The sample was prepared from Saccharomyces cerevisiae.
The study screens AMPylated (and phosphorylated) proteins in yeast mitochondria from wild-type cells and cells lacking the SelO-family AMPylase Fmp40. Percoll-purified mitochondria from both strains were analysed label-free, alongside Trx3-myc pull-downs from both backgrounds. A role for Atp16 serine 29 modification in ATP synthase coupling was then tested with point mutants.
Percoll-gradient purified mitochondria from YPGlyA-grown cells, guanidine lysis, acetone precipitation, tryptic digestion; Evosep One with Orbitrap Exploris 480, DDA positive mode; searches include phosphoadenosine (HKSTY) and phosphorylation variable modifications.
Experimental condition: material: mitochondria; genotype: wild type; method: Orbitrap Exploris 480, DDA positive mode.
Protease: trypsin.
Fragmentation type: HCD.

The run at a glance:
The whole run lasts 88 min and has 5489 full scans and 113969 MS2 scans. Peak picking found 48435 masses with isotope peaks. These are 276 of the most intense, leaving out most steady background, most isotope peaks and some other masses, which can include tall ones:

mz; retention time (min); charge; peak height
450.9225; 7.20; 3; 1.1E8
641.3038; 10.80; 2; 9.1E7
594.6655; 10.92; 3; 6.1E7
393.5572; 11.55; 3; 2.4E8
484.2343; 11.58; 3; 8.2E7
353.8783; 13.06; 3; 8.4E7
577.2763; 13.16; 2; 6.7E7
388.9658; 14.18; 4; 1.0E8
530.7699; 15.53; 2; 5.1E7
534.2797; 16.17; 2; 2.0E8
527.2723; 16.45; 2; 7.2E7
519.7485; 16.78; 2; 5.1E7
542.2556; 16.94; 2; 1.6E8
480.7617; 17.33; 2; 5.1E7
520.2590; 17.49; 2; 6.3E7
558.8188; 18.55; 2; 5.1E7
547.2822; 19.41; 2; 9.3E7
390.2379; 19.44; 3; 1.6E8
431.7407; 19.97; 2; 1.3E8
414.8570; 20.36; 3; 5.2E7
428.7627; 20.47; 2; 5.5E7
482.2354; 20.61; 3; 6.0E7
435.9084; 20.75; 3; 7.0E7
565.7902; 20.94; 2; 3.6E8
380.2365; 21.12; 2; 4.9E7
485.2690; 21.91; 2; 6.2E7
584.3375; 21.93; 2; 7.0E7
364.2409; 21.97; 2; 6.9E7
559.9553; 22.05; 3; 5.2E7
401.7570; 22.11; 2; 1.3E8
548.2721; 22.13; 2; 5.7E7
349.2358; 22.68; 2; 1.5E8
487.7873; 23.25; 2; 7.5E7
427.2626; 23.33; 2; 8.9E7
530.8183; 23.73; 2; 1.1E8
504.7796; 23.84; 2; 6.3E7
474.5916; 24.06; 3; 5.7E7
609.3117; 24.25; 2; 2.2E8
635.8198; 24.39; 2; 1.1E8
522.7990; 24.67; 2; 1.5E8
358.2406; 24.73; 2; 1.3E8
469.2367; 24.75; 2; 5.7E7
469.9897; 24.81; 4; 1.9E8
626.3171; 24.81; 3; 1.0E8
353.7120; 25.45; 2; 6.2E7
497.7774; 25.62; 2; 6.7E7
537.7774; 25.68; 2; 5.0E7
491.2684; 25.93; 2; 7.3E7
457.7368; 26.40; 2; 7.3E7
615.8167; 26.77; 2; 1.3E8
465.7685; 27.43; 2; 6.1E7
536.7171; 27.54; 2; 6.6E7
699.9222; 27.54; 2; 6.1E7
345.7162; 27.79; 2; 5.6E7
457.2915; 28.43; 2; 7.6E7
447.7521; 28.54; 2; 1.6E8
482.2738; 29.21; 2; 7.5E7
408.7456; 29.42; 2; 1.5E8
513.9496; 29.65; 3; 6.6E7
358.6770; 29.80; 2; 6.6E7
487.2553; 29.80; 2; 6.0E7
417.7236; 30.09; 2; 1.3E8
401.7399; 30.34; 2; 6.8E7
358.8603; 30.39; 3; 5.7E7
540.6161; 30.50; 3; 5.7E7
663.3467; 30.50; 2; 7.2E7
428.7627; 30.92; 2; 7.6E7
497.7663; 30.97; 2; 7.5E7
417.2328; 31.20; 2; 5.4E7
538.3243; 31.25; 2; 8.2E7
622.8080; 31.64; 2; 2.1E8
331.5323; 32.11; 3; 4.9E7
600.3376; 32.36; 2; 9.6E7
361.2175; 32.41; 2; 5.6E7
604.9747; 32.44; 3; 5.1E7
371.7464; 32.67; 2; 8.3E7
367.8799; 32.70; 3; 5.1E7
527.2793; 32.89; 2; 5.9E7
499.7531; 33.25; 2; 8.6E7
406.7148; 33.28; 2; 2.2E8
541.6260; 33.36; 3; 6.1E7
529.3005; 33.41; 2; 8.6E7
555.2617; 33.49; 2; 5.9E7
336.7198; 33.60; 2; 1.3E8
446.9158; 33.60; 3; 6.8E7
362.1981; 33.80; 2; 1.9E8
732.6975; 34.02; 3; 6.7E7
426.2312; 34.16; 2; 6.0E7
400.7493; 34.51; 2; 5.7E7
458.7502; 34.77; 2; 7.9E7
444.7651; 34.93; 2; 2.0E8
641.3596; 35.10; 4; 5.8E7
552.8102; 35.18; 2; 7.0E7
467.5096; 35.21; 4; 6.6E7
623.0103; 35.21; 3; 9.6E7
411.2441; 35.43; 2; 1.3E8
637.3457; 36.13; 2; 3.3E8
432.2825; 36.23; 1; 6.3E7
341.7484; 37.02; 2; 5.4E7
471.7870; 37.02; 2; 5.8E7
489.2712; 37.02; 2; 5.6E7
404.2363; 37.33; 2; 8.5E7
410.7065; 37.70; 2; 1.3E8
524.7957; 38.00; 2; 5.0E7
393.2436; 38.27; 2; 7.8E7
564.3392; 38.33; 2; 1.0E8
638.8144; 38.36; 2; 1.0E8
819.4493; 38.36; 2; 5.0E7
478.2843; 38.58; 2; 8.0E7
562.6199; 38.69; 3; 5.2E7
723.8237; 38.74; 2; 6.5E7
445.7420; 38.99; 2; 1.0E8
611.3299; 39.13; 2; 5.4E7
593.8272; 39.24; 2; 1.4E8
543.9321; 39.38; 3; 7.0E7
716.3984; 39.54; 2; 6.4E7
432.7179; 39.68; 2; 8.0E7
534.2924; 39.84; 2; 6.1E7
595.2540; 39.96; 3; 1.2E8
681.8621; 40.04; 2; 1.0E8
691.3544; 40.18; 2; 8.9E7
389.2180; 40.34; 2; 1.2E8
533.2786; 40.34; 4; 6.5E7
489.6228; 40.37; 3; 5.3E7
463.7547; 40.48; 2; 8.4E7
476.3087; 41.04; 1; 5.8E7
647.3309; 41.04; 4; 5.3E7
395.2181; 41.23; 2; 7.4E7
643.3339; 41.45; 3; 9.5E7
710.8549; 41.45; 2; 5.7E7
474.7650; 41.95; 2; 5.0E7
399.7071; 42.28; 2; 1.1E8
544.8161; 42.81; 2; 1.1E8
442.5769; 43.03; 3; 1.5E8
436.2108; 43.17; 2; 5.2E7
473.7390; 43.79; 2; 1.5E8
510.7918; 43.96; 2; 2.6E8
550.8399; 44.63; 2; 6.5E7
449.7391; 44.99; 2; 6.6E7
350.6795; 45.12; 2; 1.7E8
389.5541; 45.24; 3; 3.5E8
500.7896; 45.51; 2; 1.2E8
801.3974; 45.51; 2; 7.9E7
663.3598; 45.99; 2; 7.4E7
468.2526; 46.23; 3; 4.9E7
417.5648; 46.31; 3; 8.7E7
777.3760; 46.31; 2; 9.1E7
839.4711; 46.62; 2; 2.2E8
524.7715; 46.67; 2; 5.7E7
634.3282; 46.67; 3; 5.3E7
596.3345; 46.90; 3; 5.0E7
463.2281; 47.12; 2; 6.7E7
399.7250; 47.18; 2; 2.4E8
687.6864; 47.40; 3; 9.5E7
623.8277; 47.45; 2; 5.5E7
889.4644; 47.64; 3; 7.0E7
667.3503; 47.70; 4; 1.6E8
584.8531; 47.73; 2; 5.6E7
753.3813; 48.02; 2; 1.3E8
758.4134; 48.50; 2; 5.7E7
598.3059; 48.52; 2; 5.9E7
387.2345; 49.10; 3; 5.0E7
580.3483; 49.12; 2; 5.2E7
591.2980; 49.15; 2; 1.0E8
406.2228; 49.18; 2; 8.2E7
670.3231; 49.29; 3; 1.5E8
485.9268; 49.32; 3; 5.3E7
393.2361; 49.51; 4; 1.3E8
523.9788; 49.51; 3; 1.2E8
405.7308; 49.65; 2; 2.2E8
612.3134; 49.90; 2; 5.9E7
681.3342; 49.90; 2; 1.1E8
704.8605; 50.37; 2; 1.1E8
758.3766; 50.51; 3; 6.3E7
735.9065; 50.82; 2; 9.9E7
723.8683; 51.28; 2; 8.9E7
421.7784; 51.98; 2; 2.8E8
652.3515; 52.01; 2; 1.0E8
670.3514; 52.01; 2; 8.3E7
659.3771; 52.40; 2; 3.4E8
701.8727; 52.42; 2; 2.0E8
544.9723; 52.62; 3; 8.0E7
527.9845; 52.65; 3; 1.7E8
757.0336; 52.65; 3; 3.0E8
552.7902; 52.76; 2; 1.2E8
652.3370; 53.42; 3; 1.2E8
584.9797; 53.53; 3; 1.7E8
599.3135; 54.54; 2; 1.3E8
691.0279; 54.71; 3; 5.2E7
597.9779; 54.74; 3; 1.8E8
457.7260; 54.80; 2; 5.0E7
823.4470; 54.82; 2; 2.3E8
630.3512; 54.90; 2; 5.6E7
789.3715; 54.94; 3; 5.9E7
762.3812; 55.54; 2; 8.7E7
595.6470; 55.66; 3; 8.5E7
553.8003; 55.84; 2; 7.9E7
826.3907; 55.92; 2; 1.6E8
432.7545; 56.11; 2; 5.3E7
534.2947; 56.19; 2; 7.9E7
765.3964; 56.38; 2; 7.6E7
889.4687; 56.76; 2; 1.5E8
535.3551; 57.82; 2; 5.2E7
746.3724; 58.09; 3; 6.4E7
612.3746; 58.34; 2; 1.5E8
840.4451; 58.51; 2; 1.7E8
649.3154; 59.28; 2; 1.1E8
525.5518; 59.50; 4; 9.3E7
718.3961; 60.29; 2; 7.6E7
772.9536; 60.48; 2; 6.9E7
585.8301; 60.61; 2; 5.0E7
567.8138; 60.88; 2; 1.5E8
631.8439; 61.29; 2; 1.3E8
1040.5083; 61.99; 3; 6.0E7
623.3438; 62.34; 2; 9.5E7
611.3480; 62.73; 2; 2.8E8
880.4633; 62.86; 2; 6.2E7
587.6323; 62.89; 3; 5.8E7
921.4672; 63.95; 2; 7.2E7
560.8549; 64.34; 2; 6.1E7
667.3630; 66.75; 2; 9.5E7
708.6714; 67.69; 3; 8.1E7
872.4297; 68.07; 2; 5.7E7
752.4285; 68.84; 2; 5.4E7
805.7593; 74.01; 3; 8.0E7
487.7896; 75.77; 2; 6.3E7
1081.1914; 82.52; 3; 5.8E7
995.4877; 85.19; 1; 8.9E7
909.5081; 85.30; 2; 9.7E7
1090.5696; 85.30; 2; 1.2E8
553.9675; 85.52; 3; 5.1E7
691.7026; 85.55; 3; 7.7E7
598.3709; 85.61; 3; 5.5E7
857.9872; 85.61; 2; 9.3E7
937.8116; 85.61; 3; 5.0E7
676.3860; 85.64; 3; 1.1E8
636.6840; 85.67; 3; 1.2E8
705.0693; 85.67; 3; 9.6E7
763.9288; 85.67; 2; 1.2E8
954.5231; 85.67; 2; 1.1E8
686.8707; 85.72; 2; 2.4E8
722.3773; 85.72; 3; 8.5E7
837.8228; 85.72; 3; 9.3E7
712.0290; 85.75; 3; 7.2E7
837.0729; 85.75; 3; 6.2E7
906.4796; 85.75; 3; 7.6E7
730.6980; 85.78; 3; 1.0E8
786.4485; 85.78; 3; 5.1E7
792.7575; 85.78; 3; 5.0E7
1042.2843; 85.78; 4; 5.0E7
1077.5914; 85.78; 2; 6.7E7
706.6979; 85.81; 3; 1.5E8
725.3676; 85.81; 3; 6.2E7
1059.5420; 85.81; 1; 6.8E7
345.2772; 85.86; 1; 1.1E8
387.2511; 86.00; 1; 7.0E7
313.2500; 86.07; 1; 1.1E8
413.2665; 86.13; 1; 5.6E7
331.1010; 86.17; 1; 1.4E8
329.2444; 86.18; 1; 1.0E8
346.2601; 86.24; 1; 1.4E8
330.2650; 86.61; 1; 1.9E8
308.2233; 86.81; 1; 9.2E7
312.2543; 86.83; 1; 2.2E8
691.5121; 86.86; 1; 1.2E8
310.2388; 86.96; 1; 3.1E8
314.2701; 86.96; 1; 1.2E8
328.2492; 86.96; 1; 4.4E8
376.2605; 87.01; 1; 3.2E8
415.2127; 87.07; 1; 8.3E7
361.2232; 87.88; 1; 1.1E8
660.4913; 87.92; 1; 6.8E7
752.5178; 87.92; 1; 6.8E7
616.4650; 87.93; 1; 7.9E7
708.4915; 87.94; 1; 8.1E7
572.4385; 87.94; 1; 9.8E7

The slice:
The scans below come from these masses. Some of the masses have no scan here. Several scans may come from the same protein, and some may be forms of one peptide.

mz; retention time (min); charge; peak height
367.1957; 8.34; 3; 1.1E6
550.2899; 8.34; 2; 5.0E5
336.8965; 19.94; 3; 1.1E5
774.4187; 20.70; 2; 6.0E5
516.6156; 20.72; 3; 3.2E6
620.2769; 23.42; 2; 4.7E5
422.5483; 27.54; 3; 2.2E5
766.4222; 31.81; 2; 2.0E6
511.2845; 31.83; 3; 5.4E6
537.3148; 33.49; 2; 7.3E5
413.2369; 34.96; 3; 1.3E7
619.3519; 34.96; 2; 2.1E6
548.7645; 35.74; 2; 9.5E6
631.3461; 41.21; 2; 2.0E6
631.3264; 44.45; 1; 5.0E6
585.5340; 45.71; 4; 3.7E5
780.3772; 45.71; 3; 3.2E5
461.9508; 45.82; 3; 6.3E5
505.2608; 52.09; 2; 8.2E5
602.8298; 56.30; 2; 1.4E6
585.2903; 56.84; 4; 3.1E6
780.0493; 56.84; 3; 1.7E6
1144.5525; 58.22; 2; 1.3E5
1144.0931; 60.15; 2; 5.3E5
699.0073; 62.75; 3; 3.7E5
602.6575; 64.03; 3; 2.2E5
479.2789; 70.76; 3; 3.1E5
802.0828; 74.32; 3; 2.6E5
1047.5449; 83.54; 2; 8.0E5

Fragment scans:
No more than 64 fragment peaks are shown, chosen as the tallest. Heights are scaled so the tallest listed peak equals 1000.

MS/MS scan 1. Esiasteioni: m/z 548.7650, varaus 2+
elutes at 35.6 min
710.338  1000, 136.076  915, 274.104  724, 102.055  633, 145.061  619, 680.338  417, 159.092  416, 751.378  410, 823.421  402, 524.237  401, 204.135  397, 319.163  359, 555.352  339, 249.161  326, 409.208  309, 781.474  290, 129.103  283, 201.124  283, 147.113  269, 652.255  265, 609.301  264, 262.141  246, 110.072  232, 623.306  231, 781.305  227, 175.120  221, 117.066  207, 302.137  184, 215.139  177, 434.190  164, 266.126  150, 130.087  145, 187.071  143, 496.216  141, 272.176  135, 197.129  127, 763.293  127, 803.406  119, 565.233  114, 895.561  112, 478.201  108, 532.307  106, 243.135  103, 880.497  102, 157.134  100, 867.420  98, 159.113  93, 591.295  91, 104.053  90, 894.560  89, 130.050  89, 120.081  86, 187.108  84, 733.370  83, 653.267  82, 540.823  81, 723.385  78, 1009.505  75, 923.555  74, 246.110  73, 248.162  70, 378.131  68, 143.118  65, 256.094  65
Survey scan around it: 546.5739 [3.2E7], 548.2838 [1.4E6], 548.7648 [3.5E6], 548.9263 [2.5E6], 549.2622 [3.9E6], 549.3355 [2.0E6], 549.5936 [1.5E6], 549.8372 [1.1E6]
Peptide matches:
1. SGEISVDFDK: 0.99
Source protein: Large ribosomal subunit protein uL1m (MRPL1, Q04599)
Peak annotations:
| m/z | ion |
|---|---|
| 102.055 | immonium E |
| 117.066 | a2 |
| 120.081 | immonium F |
| 129.103 | y1-H2O |
| 130.087 | y1-NH3 |
| 145.061 | b2 |
| 147.113 | y1 |
| 246.110 | a3 |
| 256.094 | b3-H2O |
| 262.141 | y2 |
| 274.104 | b3 |
| 302.137 | int(SVD) |
| 378.131 | int(DFD) |
| 409.208 | y3 |
| 524.237 | y4 |
| 623.306 | y5 |
| 710.338 | y6 |
| 823.421 | y7 |

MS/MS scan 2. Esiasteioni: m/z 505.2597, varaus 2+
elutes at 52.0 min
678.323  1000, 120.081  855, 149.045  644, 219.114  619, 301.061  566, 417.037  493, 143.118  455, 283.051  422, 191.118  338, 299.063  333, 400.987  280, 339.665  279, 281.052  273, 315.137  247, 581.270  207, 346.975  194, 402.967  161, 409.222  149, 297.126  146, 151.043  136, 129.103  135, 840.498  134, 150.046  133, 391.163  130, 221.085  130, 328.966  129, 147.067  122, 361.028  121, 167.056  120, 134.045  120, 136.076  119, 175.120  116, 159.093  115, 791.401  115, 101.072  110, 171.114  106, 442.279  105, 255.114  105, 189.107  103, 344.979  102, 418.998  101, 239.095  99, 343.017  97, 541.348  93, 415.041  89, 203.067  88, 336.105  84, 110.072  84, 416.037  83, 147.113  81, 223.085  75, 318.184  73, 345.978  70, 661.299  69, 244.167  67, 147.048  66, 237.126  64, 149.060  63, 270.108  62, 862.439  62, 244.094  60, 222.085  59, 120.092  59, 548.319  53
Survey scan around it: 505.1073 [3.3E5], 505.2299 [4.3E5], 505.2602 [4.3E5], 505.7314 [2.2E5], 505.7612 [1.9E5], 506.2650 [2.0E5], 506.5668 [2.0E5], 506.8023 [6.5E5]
Peptide matches:
1. FALPGDFSR: 0.99
Source protein: tRNA modification GTPase MSS1, mitochondrial (MSS1, P32559)
Peak annotations:
| m/z | ion |
|---|---|
| 120.081 | immonium F |
| 175.120 | y1 |
| 191.118 | a2 |
| 219.114 | b2 |
| 270.108 | int(PGD) |
| 339.665 | y6 2+ |
| 409.222 | y3 |
| 581.270 | y5 |
| 661.299 | y6-NH3 |
| 678.323 | y6 |
| 791.401 | y7 |
| 862.439 | y8 |

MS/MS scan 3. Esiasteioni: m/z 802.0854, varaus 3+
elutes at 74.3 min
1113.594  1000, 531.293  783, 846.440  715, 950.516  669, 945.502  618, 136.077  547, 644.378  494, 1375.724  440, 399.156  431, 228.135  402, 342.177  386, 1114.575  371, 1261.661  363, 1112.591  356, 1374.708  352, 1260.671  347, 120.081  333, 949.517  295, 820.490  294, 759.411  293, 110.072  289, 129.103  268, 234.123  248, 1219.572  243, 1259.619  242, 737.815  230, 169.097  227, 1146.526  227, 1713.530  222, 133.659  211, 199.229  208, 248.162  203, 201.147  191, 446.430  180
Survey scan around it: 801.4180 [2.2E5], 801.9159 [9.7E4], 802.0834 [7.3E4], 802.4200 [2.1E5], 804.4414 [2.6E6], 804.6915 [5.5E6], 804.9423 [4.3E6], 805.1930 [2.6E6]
Peptide matches:
1. SSLVNSLTNDDISIVSDIPGTTR: 0.90
Source protein: tRNA modification GTPase MSS1, mitochondrial (MSS1, P32559)
Peak annotations:
| m/z | ion |
|---|---|
| 531.293 | y5 |
| 644.378 | y6 |
| 759.411 | y7 |
| 846.440 | y8 |
| 945.502 | y9 |
| 1146.526 | b11 |
| 1259.619 | b12 |

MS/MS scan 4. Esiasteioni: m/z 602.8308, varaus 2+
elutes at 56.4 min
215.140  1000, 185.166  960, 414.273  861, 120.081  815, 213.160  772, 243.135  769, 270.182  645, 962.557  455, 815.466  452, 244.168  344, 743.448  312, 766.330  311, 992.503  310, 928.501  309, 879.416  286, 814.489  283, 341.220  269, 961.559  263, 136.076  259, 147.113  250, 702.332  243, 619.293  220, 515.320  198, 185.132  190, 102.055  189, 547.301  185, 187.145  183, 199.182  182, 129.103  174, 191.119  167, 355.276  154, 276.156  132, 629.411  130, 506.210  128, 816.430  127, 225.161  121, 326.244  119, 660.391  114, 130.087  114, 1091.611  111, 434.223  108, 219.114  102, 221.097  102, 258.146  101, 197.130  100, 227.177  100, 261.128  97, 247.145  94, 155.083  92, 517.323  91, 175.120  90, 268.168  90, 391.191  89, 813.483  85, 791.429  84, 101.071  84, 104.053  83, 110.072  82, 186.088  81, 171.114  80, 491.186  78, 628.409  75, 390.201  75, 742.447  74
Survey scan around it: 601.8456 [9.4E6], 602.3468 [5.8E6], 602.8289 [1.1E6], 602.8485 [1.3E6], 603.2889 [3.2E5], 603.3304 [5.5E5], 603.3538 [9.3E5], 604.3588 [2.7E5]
Peptide matches:
1. VLLLM(ox)LDDEK: 0.99
Source protein: Meiotic sister-chromatid recombination protein 6, mitochondrial (MSC6, Q08818)
Peak annotations:
| m/z | ion |
|---|---|
| 102.055 | immonium E |
| 104.053 | immonium M |
| 129.103 | y1-H2O |
| 130.087 | y1-NH3 |
| 147.113 | y1 |
| 185.166 | a2 |
| 213.160 | b2 |
| 258.146 | y2-H2O |
| 276.156 | y2 |
| 326.244 | b3 |
| 506.210 | y4 |
| 619.293 | y5 |
| 702.332 | y6-CH4SO |
| 766.330 | y6 |
| 879.416 | y7 |
| 928.501 | y8-CH4SO |
| 992.503 | y8 |

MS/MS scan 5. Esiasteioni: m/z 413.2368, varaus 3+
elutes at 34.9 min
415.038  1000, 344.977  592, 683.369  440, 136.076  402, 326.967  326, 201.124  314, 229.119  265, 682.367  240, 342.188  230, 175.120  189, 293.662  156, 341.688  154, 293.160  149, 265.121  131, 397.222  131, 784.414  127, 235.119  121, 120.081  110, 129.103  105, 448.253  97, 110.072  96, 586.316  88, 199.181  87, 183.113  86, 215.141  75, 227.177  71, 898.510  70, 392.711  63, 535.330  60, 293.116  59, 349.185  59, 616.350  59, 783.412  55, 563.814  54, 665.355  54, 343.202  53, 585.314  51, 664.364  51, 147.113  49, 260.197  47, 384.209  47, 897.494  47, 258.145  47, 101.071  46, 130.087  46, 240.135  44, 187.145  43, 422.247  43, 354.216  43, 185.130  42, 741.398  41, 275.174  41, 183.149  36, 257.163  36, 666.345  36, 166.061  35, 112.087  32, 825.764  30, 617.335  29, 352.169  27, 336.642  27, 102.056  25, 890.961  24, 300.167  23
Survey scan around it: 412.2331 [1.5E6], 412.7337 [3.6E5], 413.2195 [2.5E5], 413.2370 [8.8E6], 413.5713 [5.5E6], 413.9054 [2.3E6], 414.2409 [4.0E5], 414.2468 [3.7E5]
Peptide matches:
1. IDLLTPHVSSR: 0.99
Source protein: Large ribosomal subunit protein bL19m (IMG1, P25626)
Peak annotations:
| m/z | ion |
|---|---|
| 110.072 | immonium H |
| 112.087 | immonium R-NH3 |
| 175.120 | y1 |
| 201.124 | a2 |
| 229.119 | b2 |
| 293.160 | y5 2+ |
| 341.688 | y6 2+ |
| 349.185 | y3 |
| 448.253 | y4 |
| 585.314 | y5 |
| 682.367 | y6 |
| 783.412 | y7 |

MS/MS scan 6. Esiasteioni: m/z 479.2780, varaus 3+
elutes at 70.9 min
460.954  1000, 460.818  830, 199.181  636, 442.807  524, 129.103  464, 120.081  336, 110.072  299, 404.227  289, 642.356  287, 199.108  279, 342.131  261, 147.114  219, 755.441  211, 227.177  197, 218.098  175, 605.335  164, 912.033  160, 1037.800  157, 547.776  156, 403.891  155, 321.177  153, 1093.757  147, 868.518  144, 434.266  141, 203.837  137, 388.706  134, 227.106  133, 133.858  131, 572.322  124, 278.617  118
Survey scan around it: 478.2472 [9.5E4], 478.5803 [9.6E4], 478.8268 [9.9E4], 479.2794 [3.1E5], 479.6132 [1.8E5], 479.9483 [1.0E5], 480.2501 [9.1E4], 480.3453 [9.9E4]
Peptide matches:
1. LLPEDILAHLSSK: 0.99
Source protein: tRNA modification GTPase MSS1, mitochondrial (MSS1, P32559)
Peak annotations:
| m/z | ion |
|---|---|
| 110.072 | immonium H |
| 129.103 | y1-H2O |
| 147.114 | y1 |
| 199.181 | a2 |
| 227.177 | b2 |
| 321.177 | y3 |
| 342.131 | int(PED) |
| 403.891 | y11 3+ |
| 434.266 | y4 |
| 605.335 | y11 2+ |
| 642.356 | y6 |
| 755.441 | y7 |
| 868.518 | y8 |

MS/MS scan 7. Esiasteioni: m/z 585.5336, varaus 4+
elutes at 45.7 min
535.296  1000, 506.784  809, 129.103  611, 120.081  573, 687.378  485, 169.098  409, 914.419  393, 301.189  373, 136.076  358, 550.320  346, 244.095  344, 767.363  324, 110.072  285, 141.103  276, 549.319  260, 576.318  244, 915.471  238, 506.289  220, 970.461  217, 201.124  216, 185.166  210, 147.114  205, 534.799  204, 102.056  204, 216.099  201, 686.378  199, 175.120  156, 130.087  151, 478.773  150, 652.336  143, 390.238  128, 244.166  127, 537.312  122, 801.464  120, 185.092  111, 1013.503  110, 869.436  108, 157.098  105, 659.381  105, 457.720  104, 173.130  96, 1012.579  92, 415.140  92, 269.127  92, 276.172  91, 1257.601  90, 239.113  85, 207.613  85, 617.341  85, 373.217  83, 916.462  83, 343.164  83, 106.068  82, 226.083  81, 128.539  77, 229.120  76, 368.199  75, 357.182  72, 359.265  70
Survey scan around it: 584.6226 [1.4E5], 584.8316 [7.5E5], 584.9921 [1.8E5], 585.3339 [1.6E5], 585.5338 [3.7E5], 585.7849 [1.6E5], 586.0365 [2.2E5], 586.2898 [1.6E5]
Peptide matches:
1. NELKAPDSDINEVFN(deam)DFKDK: 0.99
Source protein: Meiotic sister-chromatid recombination protein 6, mitochondrial (MSC6, Q08818)
Peak annotations:
| m/z | ion |
|---|---|
| 102.056 | immonium E |
| 120.081 | immonium F |
| 129.103 | y1-H2O |
| 130.087 | y1-NH3 |
| 147.114 | y1 |
| 216.099 | a2 |
| 226.083 | b2-H2O |
| 244.095 | b2 |
| 343.164 | int(DIN) |
| 357.182 | b3 |
| 390.238 | y3 |
| 457.720 | y7 2+ |
| 537.312 | y4 |
| 652.336 | y5 |
| 767.363 | y6 |
| 970.461 | b9 |
| 1013.503 | y8 |

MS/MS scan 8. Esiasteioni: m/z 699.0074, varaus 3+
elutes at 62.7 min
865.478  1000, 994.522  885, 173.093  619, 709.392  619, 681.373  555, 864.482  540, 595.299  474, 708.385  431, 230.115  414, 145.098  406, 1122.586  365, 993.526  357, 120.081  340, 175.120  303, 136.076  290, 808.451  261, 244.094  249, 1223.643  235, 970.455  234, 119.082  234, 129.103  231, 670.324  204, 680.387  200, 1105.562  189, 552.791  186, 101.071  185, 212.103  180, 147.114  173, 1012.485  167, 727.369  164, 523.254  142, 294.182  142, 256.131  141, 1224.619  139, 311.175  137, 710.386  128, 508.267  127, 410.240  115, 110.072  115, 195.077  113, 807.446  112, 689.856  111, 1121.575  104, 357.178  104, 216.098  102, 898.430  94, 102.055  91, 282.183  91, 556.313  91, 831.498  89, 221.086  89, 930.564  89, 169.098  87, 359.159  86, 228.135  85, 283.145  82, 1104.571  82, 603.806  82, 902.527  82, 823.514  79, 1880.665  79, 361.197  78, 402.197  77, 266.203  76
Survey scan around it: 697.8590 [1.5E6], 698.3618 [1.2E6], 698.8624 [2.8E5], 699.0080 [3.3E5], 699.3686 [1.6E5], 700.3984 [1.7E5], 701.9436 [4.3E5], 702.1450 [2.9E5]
Against scan 7, the neutral mass is about 244.10 Da lighter. The peaks in common include scan 7's b2, b3, b9 and y1. Shifted by that mass: that scan's y6 to 523.254 (y4 here).
Peptide matches:
1. NELKAPDSDINEVFNDFK: 0.90
Source protein: Meiotic sister-chromatid recombination protein 6, mitochondrial (MSC6, Q08818)
Peak annotations:
| m/z | ion |
|---|---|
| 102.055 | immonium E |
| 120.081 | immonium F |
| 129.103 | y1-H2O |
| 147.114 | y1 |
| 216.098 | a2 |
| 244.094 | b2 |
| 294.182 | y2 |
| 357.178 | b3 |
| 523.254 | y4 |
| 556.313 | b5 |
| 670.324 | y5 |
| 898.430 | y7 |
| 970.455 | b9 |
| 1012.485 | y8 |

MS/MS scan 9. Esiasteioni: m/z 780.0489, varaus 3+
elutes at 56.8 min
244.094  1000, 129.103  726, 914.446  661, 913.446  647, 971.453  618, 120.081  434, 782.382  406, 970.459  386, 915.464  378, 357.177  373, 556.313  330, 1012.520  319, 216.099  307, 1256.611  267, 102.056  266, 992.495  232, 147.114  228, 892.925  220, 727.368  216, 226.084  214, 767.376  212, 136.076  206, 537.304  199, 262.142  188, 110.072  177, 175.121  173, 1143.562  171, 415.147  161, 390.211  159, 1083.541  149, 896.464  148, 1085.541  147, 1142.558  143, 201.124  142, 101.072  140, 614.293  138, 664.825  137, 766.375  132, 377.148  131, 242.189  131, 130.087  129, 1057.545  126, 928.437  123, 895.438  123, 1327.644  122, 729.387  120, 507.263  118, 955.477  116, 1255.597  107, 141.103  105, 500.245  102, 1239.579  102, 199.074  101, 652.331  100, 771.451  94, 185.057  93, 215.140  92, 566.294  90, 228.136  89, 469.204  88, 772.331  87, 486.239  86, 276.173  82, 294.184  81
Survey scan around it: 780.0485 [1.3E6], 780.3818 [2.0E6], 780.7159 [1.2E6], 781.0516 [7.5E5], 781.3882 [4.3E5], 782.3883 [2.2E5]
Against scan 7, the neutral mass is about 0.98 Da lighter. The peaks in common include scan 7's b2, b3, b9, y1, y4 and y5. Shifted by that mass: that scan's y6 to 766.375, y8 to 1012.520.
Peptide matches:
1. NELKAPDSDINEVFNDFKDK: 0.99
Source protein: Meiotic sister-chromatid recombination protein 6, mitochondrial (MSC6, Q08818)
Peak annotations:
| m/z | ion |
|---|---|
| 102.056 | immonium E |
| 120.081 | immonium F |
| 129.103 | y1-H2O |
| 130.087 | y1-NH3 |
| 147.114 | y1 |
| 216.099 | a2 |
| 226.084 | b2-H2O |
| 244.094 | b2 |
| 262.142 | y2 |
| 357.177 | b3 |
| 377.148 | int(FND) |
| 415.147 | int(PDSD) |
| 537.304 | y4 |
| 556.313 | b5 |
| 652.331 | y5 |
| 766.375 | y6 |
| 892.925 | b16-NH3 2+ |
| 895.438 | y7-H2O |
| 913.446 | y7 |
| 914.446 | y7 M+1 |
| 970.459 | b9 |
| 1012.520 | y8 |
| 1083.541 | b10 |
| 1255.597 | y10 |

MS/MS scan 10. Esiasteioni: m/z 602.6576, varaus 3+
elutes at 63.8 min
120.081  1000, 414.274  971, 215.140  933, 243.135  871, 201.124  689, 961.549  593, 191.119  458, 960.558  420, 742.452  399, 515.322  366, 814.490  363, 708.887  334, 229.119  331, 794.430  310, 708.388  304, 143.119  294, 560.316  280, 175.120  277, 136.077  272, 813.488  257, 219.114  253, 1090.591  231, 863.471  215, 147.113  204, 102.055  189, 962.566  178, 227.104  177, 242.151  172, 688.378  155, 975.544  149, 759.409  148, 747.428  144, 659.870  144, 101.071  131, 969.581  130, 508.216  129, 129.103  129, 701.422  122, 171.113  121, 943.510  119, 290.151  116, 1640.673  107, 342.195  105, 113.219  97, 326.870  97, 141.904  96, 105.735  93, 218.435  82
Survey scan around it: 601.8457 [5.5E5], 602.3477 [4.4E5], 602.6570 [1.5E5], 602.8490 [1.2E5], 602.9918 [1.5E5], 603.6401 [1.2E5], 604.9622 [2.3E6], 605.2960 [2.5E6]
Peptide matches:
1. AFATPDIVPALQSQVAR, carrying a sodium ion in place of a proton (+21.982 Da) at an undetermined site: 0.40
Source protein: Large ribosomal subunit protein uL1m (MRPL1, Q04599), if the peptide is right
Peak annotations:
| m/z | ion |
|---|---|
| 101.071 | immonium Q |
| 120.081 | immonium F |
| 175.120 | y1 |
| 191.119 | a2 |
| 219.114 | b2 |
| 290.151 | b3 |
| 560.316 | y5 |
| 688.378 | y6 |
| 708.388 | y13 2+ |
| 708.887 | y13 2+ M+1 |
| 794.430 | y15 2+ |

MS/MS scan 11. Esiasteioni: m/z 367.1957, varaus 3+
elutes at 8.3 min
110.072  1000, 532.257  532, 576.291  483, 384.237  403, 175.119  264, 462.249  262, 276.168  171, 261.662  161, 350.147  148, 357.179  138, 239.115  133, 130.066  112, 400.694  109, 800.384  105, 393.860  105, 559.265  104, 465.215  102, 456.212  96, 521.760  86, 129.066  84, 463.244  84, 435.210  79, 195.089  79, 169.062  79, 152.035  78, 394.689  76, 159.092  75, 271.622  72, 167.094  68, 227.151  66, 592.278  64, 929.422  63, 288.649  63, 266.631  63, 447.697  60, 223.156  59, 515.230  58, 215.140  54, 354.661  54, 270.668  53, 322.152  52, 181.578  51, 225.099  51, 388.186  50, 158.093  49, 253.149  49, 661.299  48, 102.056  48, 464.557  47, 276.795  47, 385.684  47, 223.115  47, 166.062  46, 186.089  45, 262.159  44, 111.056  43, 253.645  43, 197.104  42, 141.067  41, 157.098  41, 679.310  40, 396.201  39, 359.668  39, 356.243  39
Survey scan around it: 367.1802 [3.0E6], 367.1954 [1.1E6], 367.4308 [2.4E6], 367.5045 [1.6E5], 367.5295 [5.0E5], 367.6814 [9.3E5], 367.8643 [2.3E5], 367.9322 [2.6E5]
Peptide matches:
1. LRNPSPMER: 0.99
Source protein: Meiotic sister-chromatid recombination protein 6, mitochondrial (MSC6, Q08818)
Peak annotations:
| m/z | ion |
|---|---|
| 102.056 | immonium E |
| 158.093 | y1-NH3 |
| 175.119 | y1 |
| 266.631 | y4 2+ |
| 356.243 | a3 |
| 384.237 | b3 |
| 515.230 | y4-NH3 |
| 532.257 | y4 |
Likely also present: GQTHIESHNWTR (4+, m/z 367.18): b2 186.089, y2 276.168, y3 462.249, y4 576.291, y6 800.384, y7 929.422

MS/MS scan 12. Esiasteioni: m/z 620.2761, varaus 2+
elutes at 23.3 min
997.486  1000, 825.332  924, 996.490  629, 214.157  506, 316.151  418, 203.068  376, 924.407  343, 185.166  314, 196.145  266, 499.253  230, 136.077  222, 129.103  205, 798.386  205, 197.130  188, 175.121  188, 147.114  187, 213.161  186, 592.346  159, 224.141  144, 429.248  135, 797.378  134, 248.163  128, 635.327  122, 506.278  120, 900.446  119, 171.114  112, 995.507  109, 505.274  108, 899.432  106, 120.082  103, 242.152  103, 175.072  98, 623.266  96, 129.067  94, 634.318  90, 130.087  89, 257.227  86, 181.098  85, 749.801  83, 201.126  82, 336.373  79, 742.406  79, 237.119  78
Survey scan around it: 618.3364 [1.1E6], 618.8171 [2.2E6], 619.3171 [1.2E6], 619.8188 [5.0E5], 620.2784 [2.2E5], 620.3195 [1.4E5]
Peptide matches:
1. SDLVSDDEMTK: 0.99
Source protein: tRNA modification GTPase MSS1, mitochondrial (MSS1, P32559)
Peak annotations:
| m/z | ion |
|---|---|
| 129.103 | y1-H2O |
| 130.087 | y1-NH3 |
| 147.114 | y1 |
| 175.072 | a2 |
| 203.068 | b2 |
| 248.163 | y2 |
| 316.151 | b3 |
| 623.266 | y5 |
| 825.332 | y7 |
| 924.407 | y8 |

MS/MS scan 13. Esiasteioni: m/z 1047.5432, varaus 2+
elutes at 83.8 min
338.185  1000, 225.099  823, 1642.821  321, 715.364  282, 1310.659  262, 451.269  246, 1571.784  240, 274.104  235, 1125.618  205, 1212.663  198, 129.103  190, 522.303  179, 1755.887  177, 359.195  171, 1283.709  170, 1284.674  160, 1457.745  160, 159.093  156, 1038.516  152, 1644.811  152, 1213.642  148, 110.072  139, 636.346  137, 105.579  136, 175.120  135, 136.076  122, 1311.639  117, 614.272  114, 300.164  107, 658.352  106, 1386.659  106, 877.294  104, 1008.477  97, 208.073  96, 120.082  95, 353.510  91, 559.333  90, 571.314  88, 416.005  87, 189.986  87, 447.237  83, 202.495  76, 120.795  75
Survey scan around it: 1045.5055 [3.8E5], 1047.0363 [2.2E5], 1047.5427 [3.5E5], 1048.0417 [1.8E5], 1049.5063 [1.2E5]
Peptide matches:
1. SHLLANFSSDLLQELSYR selected as M+1: 0.90
Source protein: Meiotic sister-chromatid recombination protein 6, mitochondrial (MSC6, Q08818)
Peak annotations:
| m/z | ion |
|---|---|
| 110.072 | immonium H |
| 120.082 | immonium F |
| 136.076 | immonium Y |
| 175.120 | y1 |
| 225.099 | b2 |
| 338.185 | b3 |
| 451.269 | b4 |
| 522.303 | b5 |
| 636.346 | b6 |
| 1038.516 | precursor-NH3 2+ |
| 1310.659 | y11 |
| 1457.745 | y12 |
| 1571.784 | y13 |
| 1642.821 | y14 |
| 1755.887 | b16 |

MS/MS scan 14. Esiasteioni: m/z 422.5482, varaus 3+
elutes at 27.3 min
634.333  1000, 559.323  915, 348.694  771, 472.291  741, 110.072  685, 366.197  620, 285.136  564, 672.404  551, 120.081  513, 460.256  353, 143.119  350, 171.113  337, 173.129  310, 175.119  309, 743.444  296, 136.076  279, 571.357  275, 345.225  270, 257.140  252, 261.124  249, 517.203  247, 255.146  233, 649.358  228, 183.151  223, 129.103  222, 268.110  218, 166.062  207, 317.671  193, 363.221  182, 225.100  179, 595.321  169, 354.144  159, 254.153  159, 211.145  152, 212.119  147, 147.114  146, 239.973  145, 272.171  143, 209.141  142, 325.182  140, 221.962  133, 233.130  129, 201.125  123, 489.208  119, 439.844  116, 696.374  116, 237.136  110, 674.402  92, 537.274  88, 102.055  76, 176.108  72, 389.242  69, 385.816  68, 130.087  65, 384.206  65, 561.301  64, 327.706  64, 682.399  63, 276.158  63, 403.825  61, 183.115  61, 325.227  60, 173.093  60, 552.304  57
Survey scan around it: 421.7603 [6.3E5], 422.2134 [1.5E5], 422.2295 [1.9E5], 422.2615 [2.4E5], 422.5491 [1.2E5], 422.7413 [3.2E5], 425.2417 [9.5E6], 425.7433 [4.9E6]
Peptide matches:
1. HSEYVPYIEK selected as M+1: 0.98
Source protein: Meiotic sister-chromatid recombination protein 6, mitochondrial (MSC6, Q08818)
Peak annotations:
| m/z | ion |
|---|---|
| 102.055 | immonium E |
| 110.072 | immonium H |
| 129.103 | y1-H2O |
| 130.087 | y1-NH3 |
| 136.076 | immonium Y |
| 147.114 | y1 |
| 225.100 | b2 |
| 276.158 | y2 |
| 325.182 | y5 2+ |
| 354.144 | b3 |
| 389.242 | y3 |
| 489.208 | a4 |
| 517.203 | b4 |
| 552.304 | y4 |
| 649.358 | y5 |

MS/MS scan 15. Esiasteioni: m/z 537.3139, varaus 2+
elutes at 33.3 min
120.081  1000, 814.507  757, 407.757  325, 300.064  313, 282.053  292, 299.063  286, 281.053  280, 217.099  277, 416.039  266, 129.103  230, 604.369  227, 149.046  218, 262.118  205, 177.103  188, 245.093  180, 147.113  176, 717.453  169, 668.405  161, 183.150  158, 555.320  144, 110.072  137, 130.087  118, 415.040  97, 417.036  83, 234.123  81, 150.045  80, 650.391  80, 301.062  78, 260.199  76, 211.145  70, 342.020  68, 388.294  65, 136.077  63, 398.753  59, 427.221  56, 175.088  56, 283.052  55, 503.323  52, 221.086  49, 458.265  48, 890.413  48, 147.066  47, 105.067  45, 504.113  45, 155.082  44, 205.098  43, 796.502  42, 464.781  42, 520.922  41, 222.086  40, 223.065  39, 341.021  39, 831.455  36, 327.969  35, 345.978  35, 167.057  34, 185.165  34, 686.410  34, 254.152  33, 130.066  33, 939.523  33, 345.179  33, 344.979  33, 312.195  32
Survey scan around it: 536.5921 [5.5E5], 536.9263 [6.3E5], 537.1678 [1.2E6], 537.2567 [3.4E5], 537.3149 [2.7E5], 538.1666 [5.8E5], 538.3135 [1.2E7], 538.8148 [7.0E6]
Peptide matches: no reliable match

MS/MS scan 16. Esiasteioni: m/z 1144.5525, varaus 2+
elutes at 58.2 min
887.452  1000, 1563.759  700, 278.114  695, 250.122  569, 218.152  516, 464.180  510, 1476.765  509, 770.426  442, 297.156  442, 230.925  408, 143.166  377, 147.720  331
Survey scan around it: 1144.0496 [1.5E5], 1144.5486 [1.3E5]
Peptide matches:
1. NYADFISAEFNKPDGTVAEAK selected as M+1: 0.90
Source protein: Meiotic sister-chromatid recombination protein 6, mitochondrial (MSC6, Q08818)
Peak annotations:
| m/z | ion |
|---|---|
| 218.152 | y2 |
| 250.122 | a2 |
| 278.114 | b2 |
| 464.180 | b4 |
| 887.452 | y9 |
| 1563.759 | y15 |

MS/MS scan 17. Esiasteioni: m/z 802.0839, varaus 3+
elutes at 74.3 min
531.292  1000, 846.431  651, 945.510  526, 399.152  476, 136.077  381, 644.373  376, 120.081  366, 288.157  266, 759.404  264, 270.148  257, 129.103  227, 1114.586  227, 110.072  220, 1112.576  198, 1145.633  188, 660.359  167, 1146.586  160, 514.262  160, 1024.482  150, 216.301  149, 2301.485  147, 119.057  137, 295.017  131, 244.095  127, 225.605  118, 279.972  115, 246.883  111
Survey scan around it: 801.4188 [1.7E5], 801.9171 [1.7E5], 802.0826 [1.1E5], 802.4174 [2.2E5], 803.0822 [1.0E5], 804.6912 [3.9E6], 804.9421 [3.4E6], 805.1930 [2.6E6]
The same precursor as scan 3 and at about the same time. Shared peaks include that scan's y5, y6, y7, y8 and y9.
Peptide matches:
1. SSLVNSLTNDDISIVSDIPGTTR: 0.90
Source protein: tRNA modification GTPase MSS1, mitochondrial (MSS1, P32559)
Peak annotations:
| m/z | ion |
|---|---|
| 270.148 | b3-H2O |
| 288.157 | b3 |
| 514.262 | y5-NH3 |
| 531.292 | y5 |
| 644.373 | y6 |
| 759.404 | y7 |
| 846.431 | y8 |
| 945.510 | y9 |
| 1145.633 | y11 |

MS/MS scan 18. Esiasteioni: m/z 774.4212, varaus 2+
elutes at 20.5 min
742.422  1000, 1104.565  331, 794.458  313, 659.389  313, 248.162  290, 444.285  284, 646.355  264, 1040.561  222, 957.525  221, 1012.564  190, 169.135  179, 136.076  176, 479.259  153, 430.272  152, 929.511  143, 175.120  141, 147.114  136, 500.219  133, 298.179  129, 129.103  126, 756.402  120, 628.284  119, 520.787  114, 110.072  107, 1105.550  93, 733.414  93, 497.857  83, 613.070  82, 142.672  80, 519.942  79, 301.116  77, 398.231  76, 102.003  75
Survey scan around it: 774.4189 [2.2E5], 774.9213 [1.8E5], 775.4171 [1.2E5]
Peptide matches:
1. RPATASPLYM(ox)PVTK: 0.90
Source protein: Large ribosomal subunit protein uL1m (MRPL1, Q04599)
Peak annotations:
| m/z | ion |
|---|---|
| 129.103 | y1-H2O |
| 136.076 | immonium Y |
| 147.114 | y1 |
| 248.162 | y2 |
| 298.179 | int(SPL) |
| 444.285 | y4 |
| 742.422 | precursor-CH4SO 2+ |
| 794.458 | b8 |
| 957.525 | b9 |
| 1040.561 | b10-CH4SO |
| 1104.565 | b10 |

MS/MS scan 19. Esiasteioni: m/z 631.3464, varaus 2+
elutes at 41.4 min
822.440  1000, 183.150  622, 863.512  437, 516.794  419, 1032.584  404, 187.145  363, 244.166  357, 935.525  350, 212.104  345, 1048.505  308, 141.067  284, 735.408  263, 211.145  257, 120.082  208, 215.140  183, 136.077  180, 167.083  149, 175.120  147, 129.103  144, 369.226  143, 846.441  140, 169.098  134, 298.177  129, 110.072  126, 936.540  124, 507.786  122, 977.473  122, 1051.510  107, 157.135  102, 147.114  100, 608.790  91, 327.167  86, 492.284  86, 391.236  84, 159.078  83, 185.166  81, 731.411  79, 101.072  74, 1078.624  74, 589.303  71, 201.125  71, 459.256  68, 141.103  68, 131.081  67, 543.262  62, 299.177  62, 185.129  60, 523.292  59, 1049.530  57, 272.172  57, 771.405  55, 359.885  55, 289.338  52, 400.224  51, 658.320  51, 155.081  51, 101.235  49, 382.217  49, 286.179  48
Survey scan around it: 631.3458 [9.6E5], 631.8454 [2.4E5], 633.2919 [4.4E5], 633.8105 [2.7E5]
Peptide matches:
1. GTAPLSGSVTFPK: 0.99
Source protein: Large ribosomal subunit protein uL1m (MRPL1, Q04599)
Peak annotations:
| m/z | ion |
|---|---|
| 120.082 | immonium F |
| 129.103 | y1-H2O |
| 131.081 | a2 |
| 141.067 | b2-H2O |
| 141.103 | int(AP-CO) |
| 147.114 | y1 |
| 159.078 | b2 |
| 169.098 | int(AP) |
| 183.150 | int(PL-CO) |
| 201.125 | int(LS) |
| 211.145 | int(PL) |
| 212.104 | b3-H2O |
| 244.166 | y2 |
| 298.177 | int(PLS) |
| 327.167 | b4 |
| 391.236 | y3 |
| 459.256 | y9-H2O 2+ |
| 492.284 | y4 |
| 507.786 | y10-H2O 2+ |
| 516.794 | y10 2+ |
| 735.408 | y7 |
| 822.440 | y8 |
| 935.525 | y9 |
| 1032.584 | y10 |

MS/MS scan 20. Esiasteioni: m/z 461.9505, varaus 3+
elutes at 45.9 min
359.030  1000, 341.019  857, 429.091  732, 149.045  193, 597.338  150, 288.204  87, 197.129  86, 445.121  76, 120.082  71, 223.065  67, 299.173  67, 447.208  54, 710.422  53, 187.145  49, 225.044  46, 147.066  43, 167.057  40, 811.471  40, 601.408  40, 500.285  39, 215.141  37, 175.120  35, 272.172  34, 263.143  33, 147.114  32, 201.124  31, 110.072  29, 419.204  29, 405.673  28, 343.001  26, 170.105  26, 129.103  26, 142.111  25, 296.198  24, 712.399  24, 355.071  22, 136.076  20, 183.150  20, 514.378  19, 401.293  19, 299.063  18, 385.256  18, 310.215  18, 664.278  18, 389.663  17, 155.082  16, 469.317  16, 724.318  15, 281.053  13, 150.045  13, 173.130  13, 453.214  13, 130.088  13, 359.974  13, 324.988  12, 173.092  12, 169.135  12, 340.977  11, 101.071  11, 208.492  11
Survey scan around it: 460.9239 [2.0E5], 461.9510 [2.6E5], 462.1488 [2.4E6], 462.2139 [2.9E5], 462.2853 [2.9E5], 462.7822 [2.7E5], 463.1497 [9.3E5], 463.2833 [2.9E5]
Peptide matches:
1. KQLVQDASLLLR: 0.90
Source protein: Large ribosomal subunit protein bL19m (IMG1, P25626)
Peak annotations:
| m/z | ion |
|---|---|
| 101.071 | immonium Q |
| 120.082 | b2-H2O 2+ |
| 175.120 | y1 |
| 288.204 | y2 |
| 401.293 | y3 |
| 469.317 | b4 |
| 514.378 | y4 |
| 601.408 | y5 |
| 712.399 | b6 |
Likely also present: ITLPPDLR (2+, m/z 462.78): b2 215.141, y4 500.285, y5 597.338, y6 710.422, y7 811.471

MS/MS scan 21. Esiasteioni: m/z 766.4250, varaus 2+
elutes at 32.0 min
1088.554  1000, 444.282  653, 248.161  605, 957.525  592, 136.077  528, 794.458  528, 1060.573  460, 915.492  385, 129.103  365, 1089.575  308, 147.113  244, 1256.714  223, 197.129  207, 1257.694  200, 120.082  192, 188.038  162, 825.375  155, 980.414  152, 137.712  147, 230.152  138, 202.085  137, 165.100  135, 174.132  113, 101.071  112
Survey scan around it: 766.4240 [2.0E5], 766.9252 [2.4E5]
Against scan 18, this peptide measures about 15.99 Da lighter. Recurring here: that scan's b8, b9, y1, y2 and y4. Moved by the same mass: that scan's b10 to 1088.554.
Peptide matches:
1. RPATASPLYMPVTK: 0.90
Source protein: Large ribosomal subunit protein uL1m (MRPL1, Q04599)
Peak annotations:
| m/z | ion |
|---|---|
| 129.103 | y1-H2O |
| 136.077 | immonium Y |
| 147.113 | y1 |
| 197.129 | int(PV) |
| 230.152 | y2-H2O |
| 248.161 | y2 |
| 444.282 | y4 |
| 794.458 | b8 |
| 957.525 | b9 |
| 1088.554 | b10 |
| 1089.575 | y10-NH3 |

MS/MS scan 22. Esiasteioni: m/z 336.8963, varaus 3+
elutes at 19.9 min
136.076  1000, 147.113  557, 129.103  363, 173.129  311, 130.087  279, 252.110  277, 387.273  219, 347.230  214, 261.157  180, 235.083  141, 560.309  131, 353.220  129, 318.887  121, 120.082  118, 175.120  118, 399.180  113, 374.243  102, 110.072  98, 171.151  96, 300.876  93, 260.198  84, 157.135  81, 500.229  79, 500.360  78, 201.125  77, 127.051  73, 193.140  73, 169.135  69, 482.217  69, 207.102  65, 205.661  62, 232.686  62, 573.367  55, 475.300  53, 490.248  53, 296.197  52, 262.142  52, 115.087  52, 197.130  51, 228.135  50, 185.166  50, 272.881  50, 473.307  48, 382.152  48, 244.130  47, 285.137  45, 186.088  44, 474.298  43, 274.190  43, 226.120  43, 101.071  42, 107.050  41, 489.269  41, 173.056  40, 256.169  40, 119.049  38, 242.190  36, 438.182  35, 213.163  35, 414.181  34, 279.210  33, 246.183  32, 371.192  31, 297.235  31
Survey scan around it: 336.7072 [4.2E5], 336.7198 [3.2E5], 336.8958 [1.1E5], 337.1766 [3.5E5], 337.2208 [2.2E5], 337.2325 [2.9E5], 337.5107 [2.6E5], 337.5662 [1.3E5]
Peptide matches: not identified

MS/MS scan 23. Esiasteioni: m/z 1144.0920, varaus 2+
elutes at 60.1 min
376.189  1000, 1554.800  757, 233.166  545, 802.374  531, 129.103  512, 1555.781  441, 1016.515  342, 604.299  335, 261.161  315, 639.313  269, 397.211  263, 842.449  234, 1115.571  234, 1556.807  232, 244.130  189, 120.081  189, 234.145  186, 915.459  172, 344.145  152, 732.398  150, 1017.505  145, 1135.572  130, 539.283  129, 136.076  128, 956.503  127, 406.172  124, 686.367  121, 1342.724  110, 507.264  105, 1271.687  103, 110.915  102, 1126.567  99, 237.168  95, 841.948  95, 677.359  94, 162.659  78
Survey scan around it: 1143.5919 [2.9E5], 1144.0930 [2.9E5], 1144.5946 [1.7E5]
Peptide matches:
1. FIDLDKPDQVVTIYNQYSK selected as M+1: 0.99
Source protein: Meiotic sister-chromatid recombination protein 6, mitochondrial (MSC6, Q08818)
Peak annotations:
| m/z | ion |
|---|---|
| 120.081 | immonium F |
| 129.103 | y1-H2O |
| 136.076 | immonium Y |
| 233.166 | a2 |
| 234.145 | y2 |
| 244.130 | int(DK) |
| 261.161 | b2 |
| 344.145 | int(DLD) |
| 376.189 | b3 |
| 397.211 | y3 |
| 406.172 | int(YNQ) |
| 507.264 | y4-H2O |
| 539.283 | int(PDQVV) |
| 604.299 | b5 |
| 639.313 | y5 |
| 677.359 | b12-H2O 2+ |
| 686.367 | b12 2+ |
| 732.398 | b6 |
| 802.374 | y6 |
| 841.948 | y14 2+ |
| 842.449 | y14 2+ M+1 |
| 915.459 | y7 |
| 1016.515 | y8 |
| 1115.571 | y9 |
| 1342.724 | y11 |
| 1554.800 | y13 |

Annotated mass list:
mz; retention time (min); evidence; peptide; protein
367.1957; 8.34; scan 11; LRNPSPMER; MSC6
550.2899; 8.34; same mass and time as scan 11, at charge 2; LRNPSPMER; MSC6
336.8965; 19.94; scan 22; unknown; -
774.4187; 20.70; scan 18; RPATASPLYM(ox)PVTK; MRPL1
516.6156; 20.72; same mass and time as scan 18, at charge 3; RPATASPLYM(ox)PVTK; MRPL1
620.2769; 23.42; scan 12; SDLVSDDEMTK; MSS1
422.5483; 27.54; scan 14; HSEYVPYIEK selected as M+1; MSC6
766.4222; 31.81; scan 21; RPATASPLYMPVTK; MRPL1
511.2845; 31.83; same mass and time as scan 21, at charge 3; RPATASPLYMPVTK; MRPL1
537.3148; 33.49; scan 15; unknown; -
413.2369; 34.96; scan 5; IDLLTPHVSSR; IMG1
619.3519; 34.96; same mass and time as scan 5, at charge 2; IDLLTPHVSSR; IMG1
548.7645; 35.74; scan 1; SGEISVDFDK; MRPL1
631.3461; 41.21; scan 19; GTAPLSGSVTFPK; MRPL1
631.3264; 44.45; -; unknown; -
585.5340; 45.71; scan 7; NELKAPDSDINEVFN(deam)DFKDK; MSC6
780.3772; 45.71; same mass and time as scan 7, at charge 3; NELKAPDSDINEVFN(deam)DFKDK; MSC6
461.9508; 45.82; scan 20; KQLVQDASLLLR; IMG1
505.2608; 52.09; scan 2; FALPGDFSR; MSS1
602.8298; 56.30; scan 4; VLLLM(ox)LDDEK; MSC6
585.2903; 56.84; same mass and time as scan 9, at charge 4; NELKAPDSDINEVFNDFKDK; MSC6
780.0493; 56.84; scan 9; NELKAPDSDINEVFNDFKDK; MSC6
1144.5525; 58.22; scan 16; NYADFISAEFNKPDGTVAEAK selected as M+1; MSC6
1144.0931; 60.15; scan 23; FIDLDKPDQVVTIYNQYSK selected as M+1; MSC6
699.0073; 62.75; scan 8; NELKAPDSDINEVFNDFK; MSC6
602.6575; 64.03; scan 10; AFATPDIVPALQSQVAR and a sodium ion in place of a proton (+21.982 Da), position not fixed by the fragments (only a guess); MRPL1, if the peptide is right
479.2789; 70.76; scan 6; LLPEDILAHLSSK; MSS1
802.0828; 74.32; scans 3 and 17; SSLVNSLTNDDISIVSDIPGTTR; MSS1
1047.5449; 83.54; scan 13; SHLLANFSSDLLQELSYR selected as M+1; MSC6

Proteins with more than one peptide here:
- Scans 1, 18, 19 and 21: 3 peptides of Large ribosomal subunit protein uL1m (MRPL1, Q04599). These scans cover residues 66-79, 109-121 and 161-170 of its 285 residues. Scan 10 may belong here too.
- Scans 2, 3, 6, 12 and 17: 4 peptides of tRNA modification GTPase MSS1, mitochondrial (MSS1, P32559). These scans cover residues 158-166, 288-310, 370-382 and 396-406 of its 526 residues.
- Scans 4, 7, 8, 9, 11, 13, 14, 16 and 23: 8 peptides of Meiotic sister-chromatid recombination protein 6, mitochondrial (MSC6, Q08818). These scans cover residues 66-85, 93-119, 306-324, 444-453, 547-567 and 605-614 of its 692 residues.
- Scans 5 and 20: 2 peptides of Large ribosomal subunit protein bL19m (IMG1, P25626). These scans cover residues 100-111 and 133-143 of its 169 residues.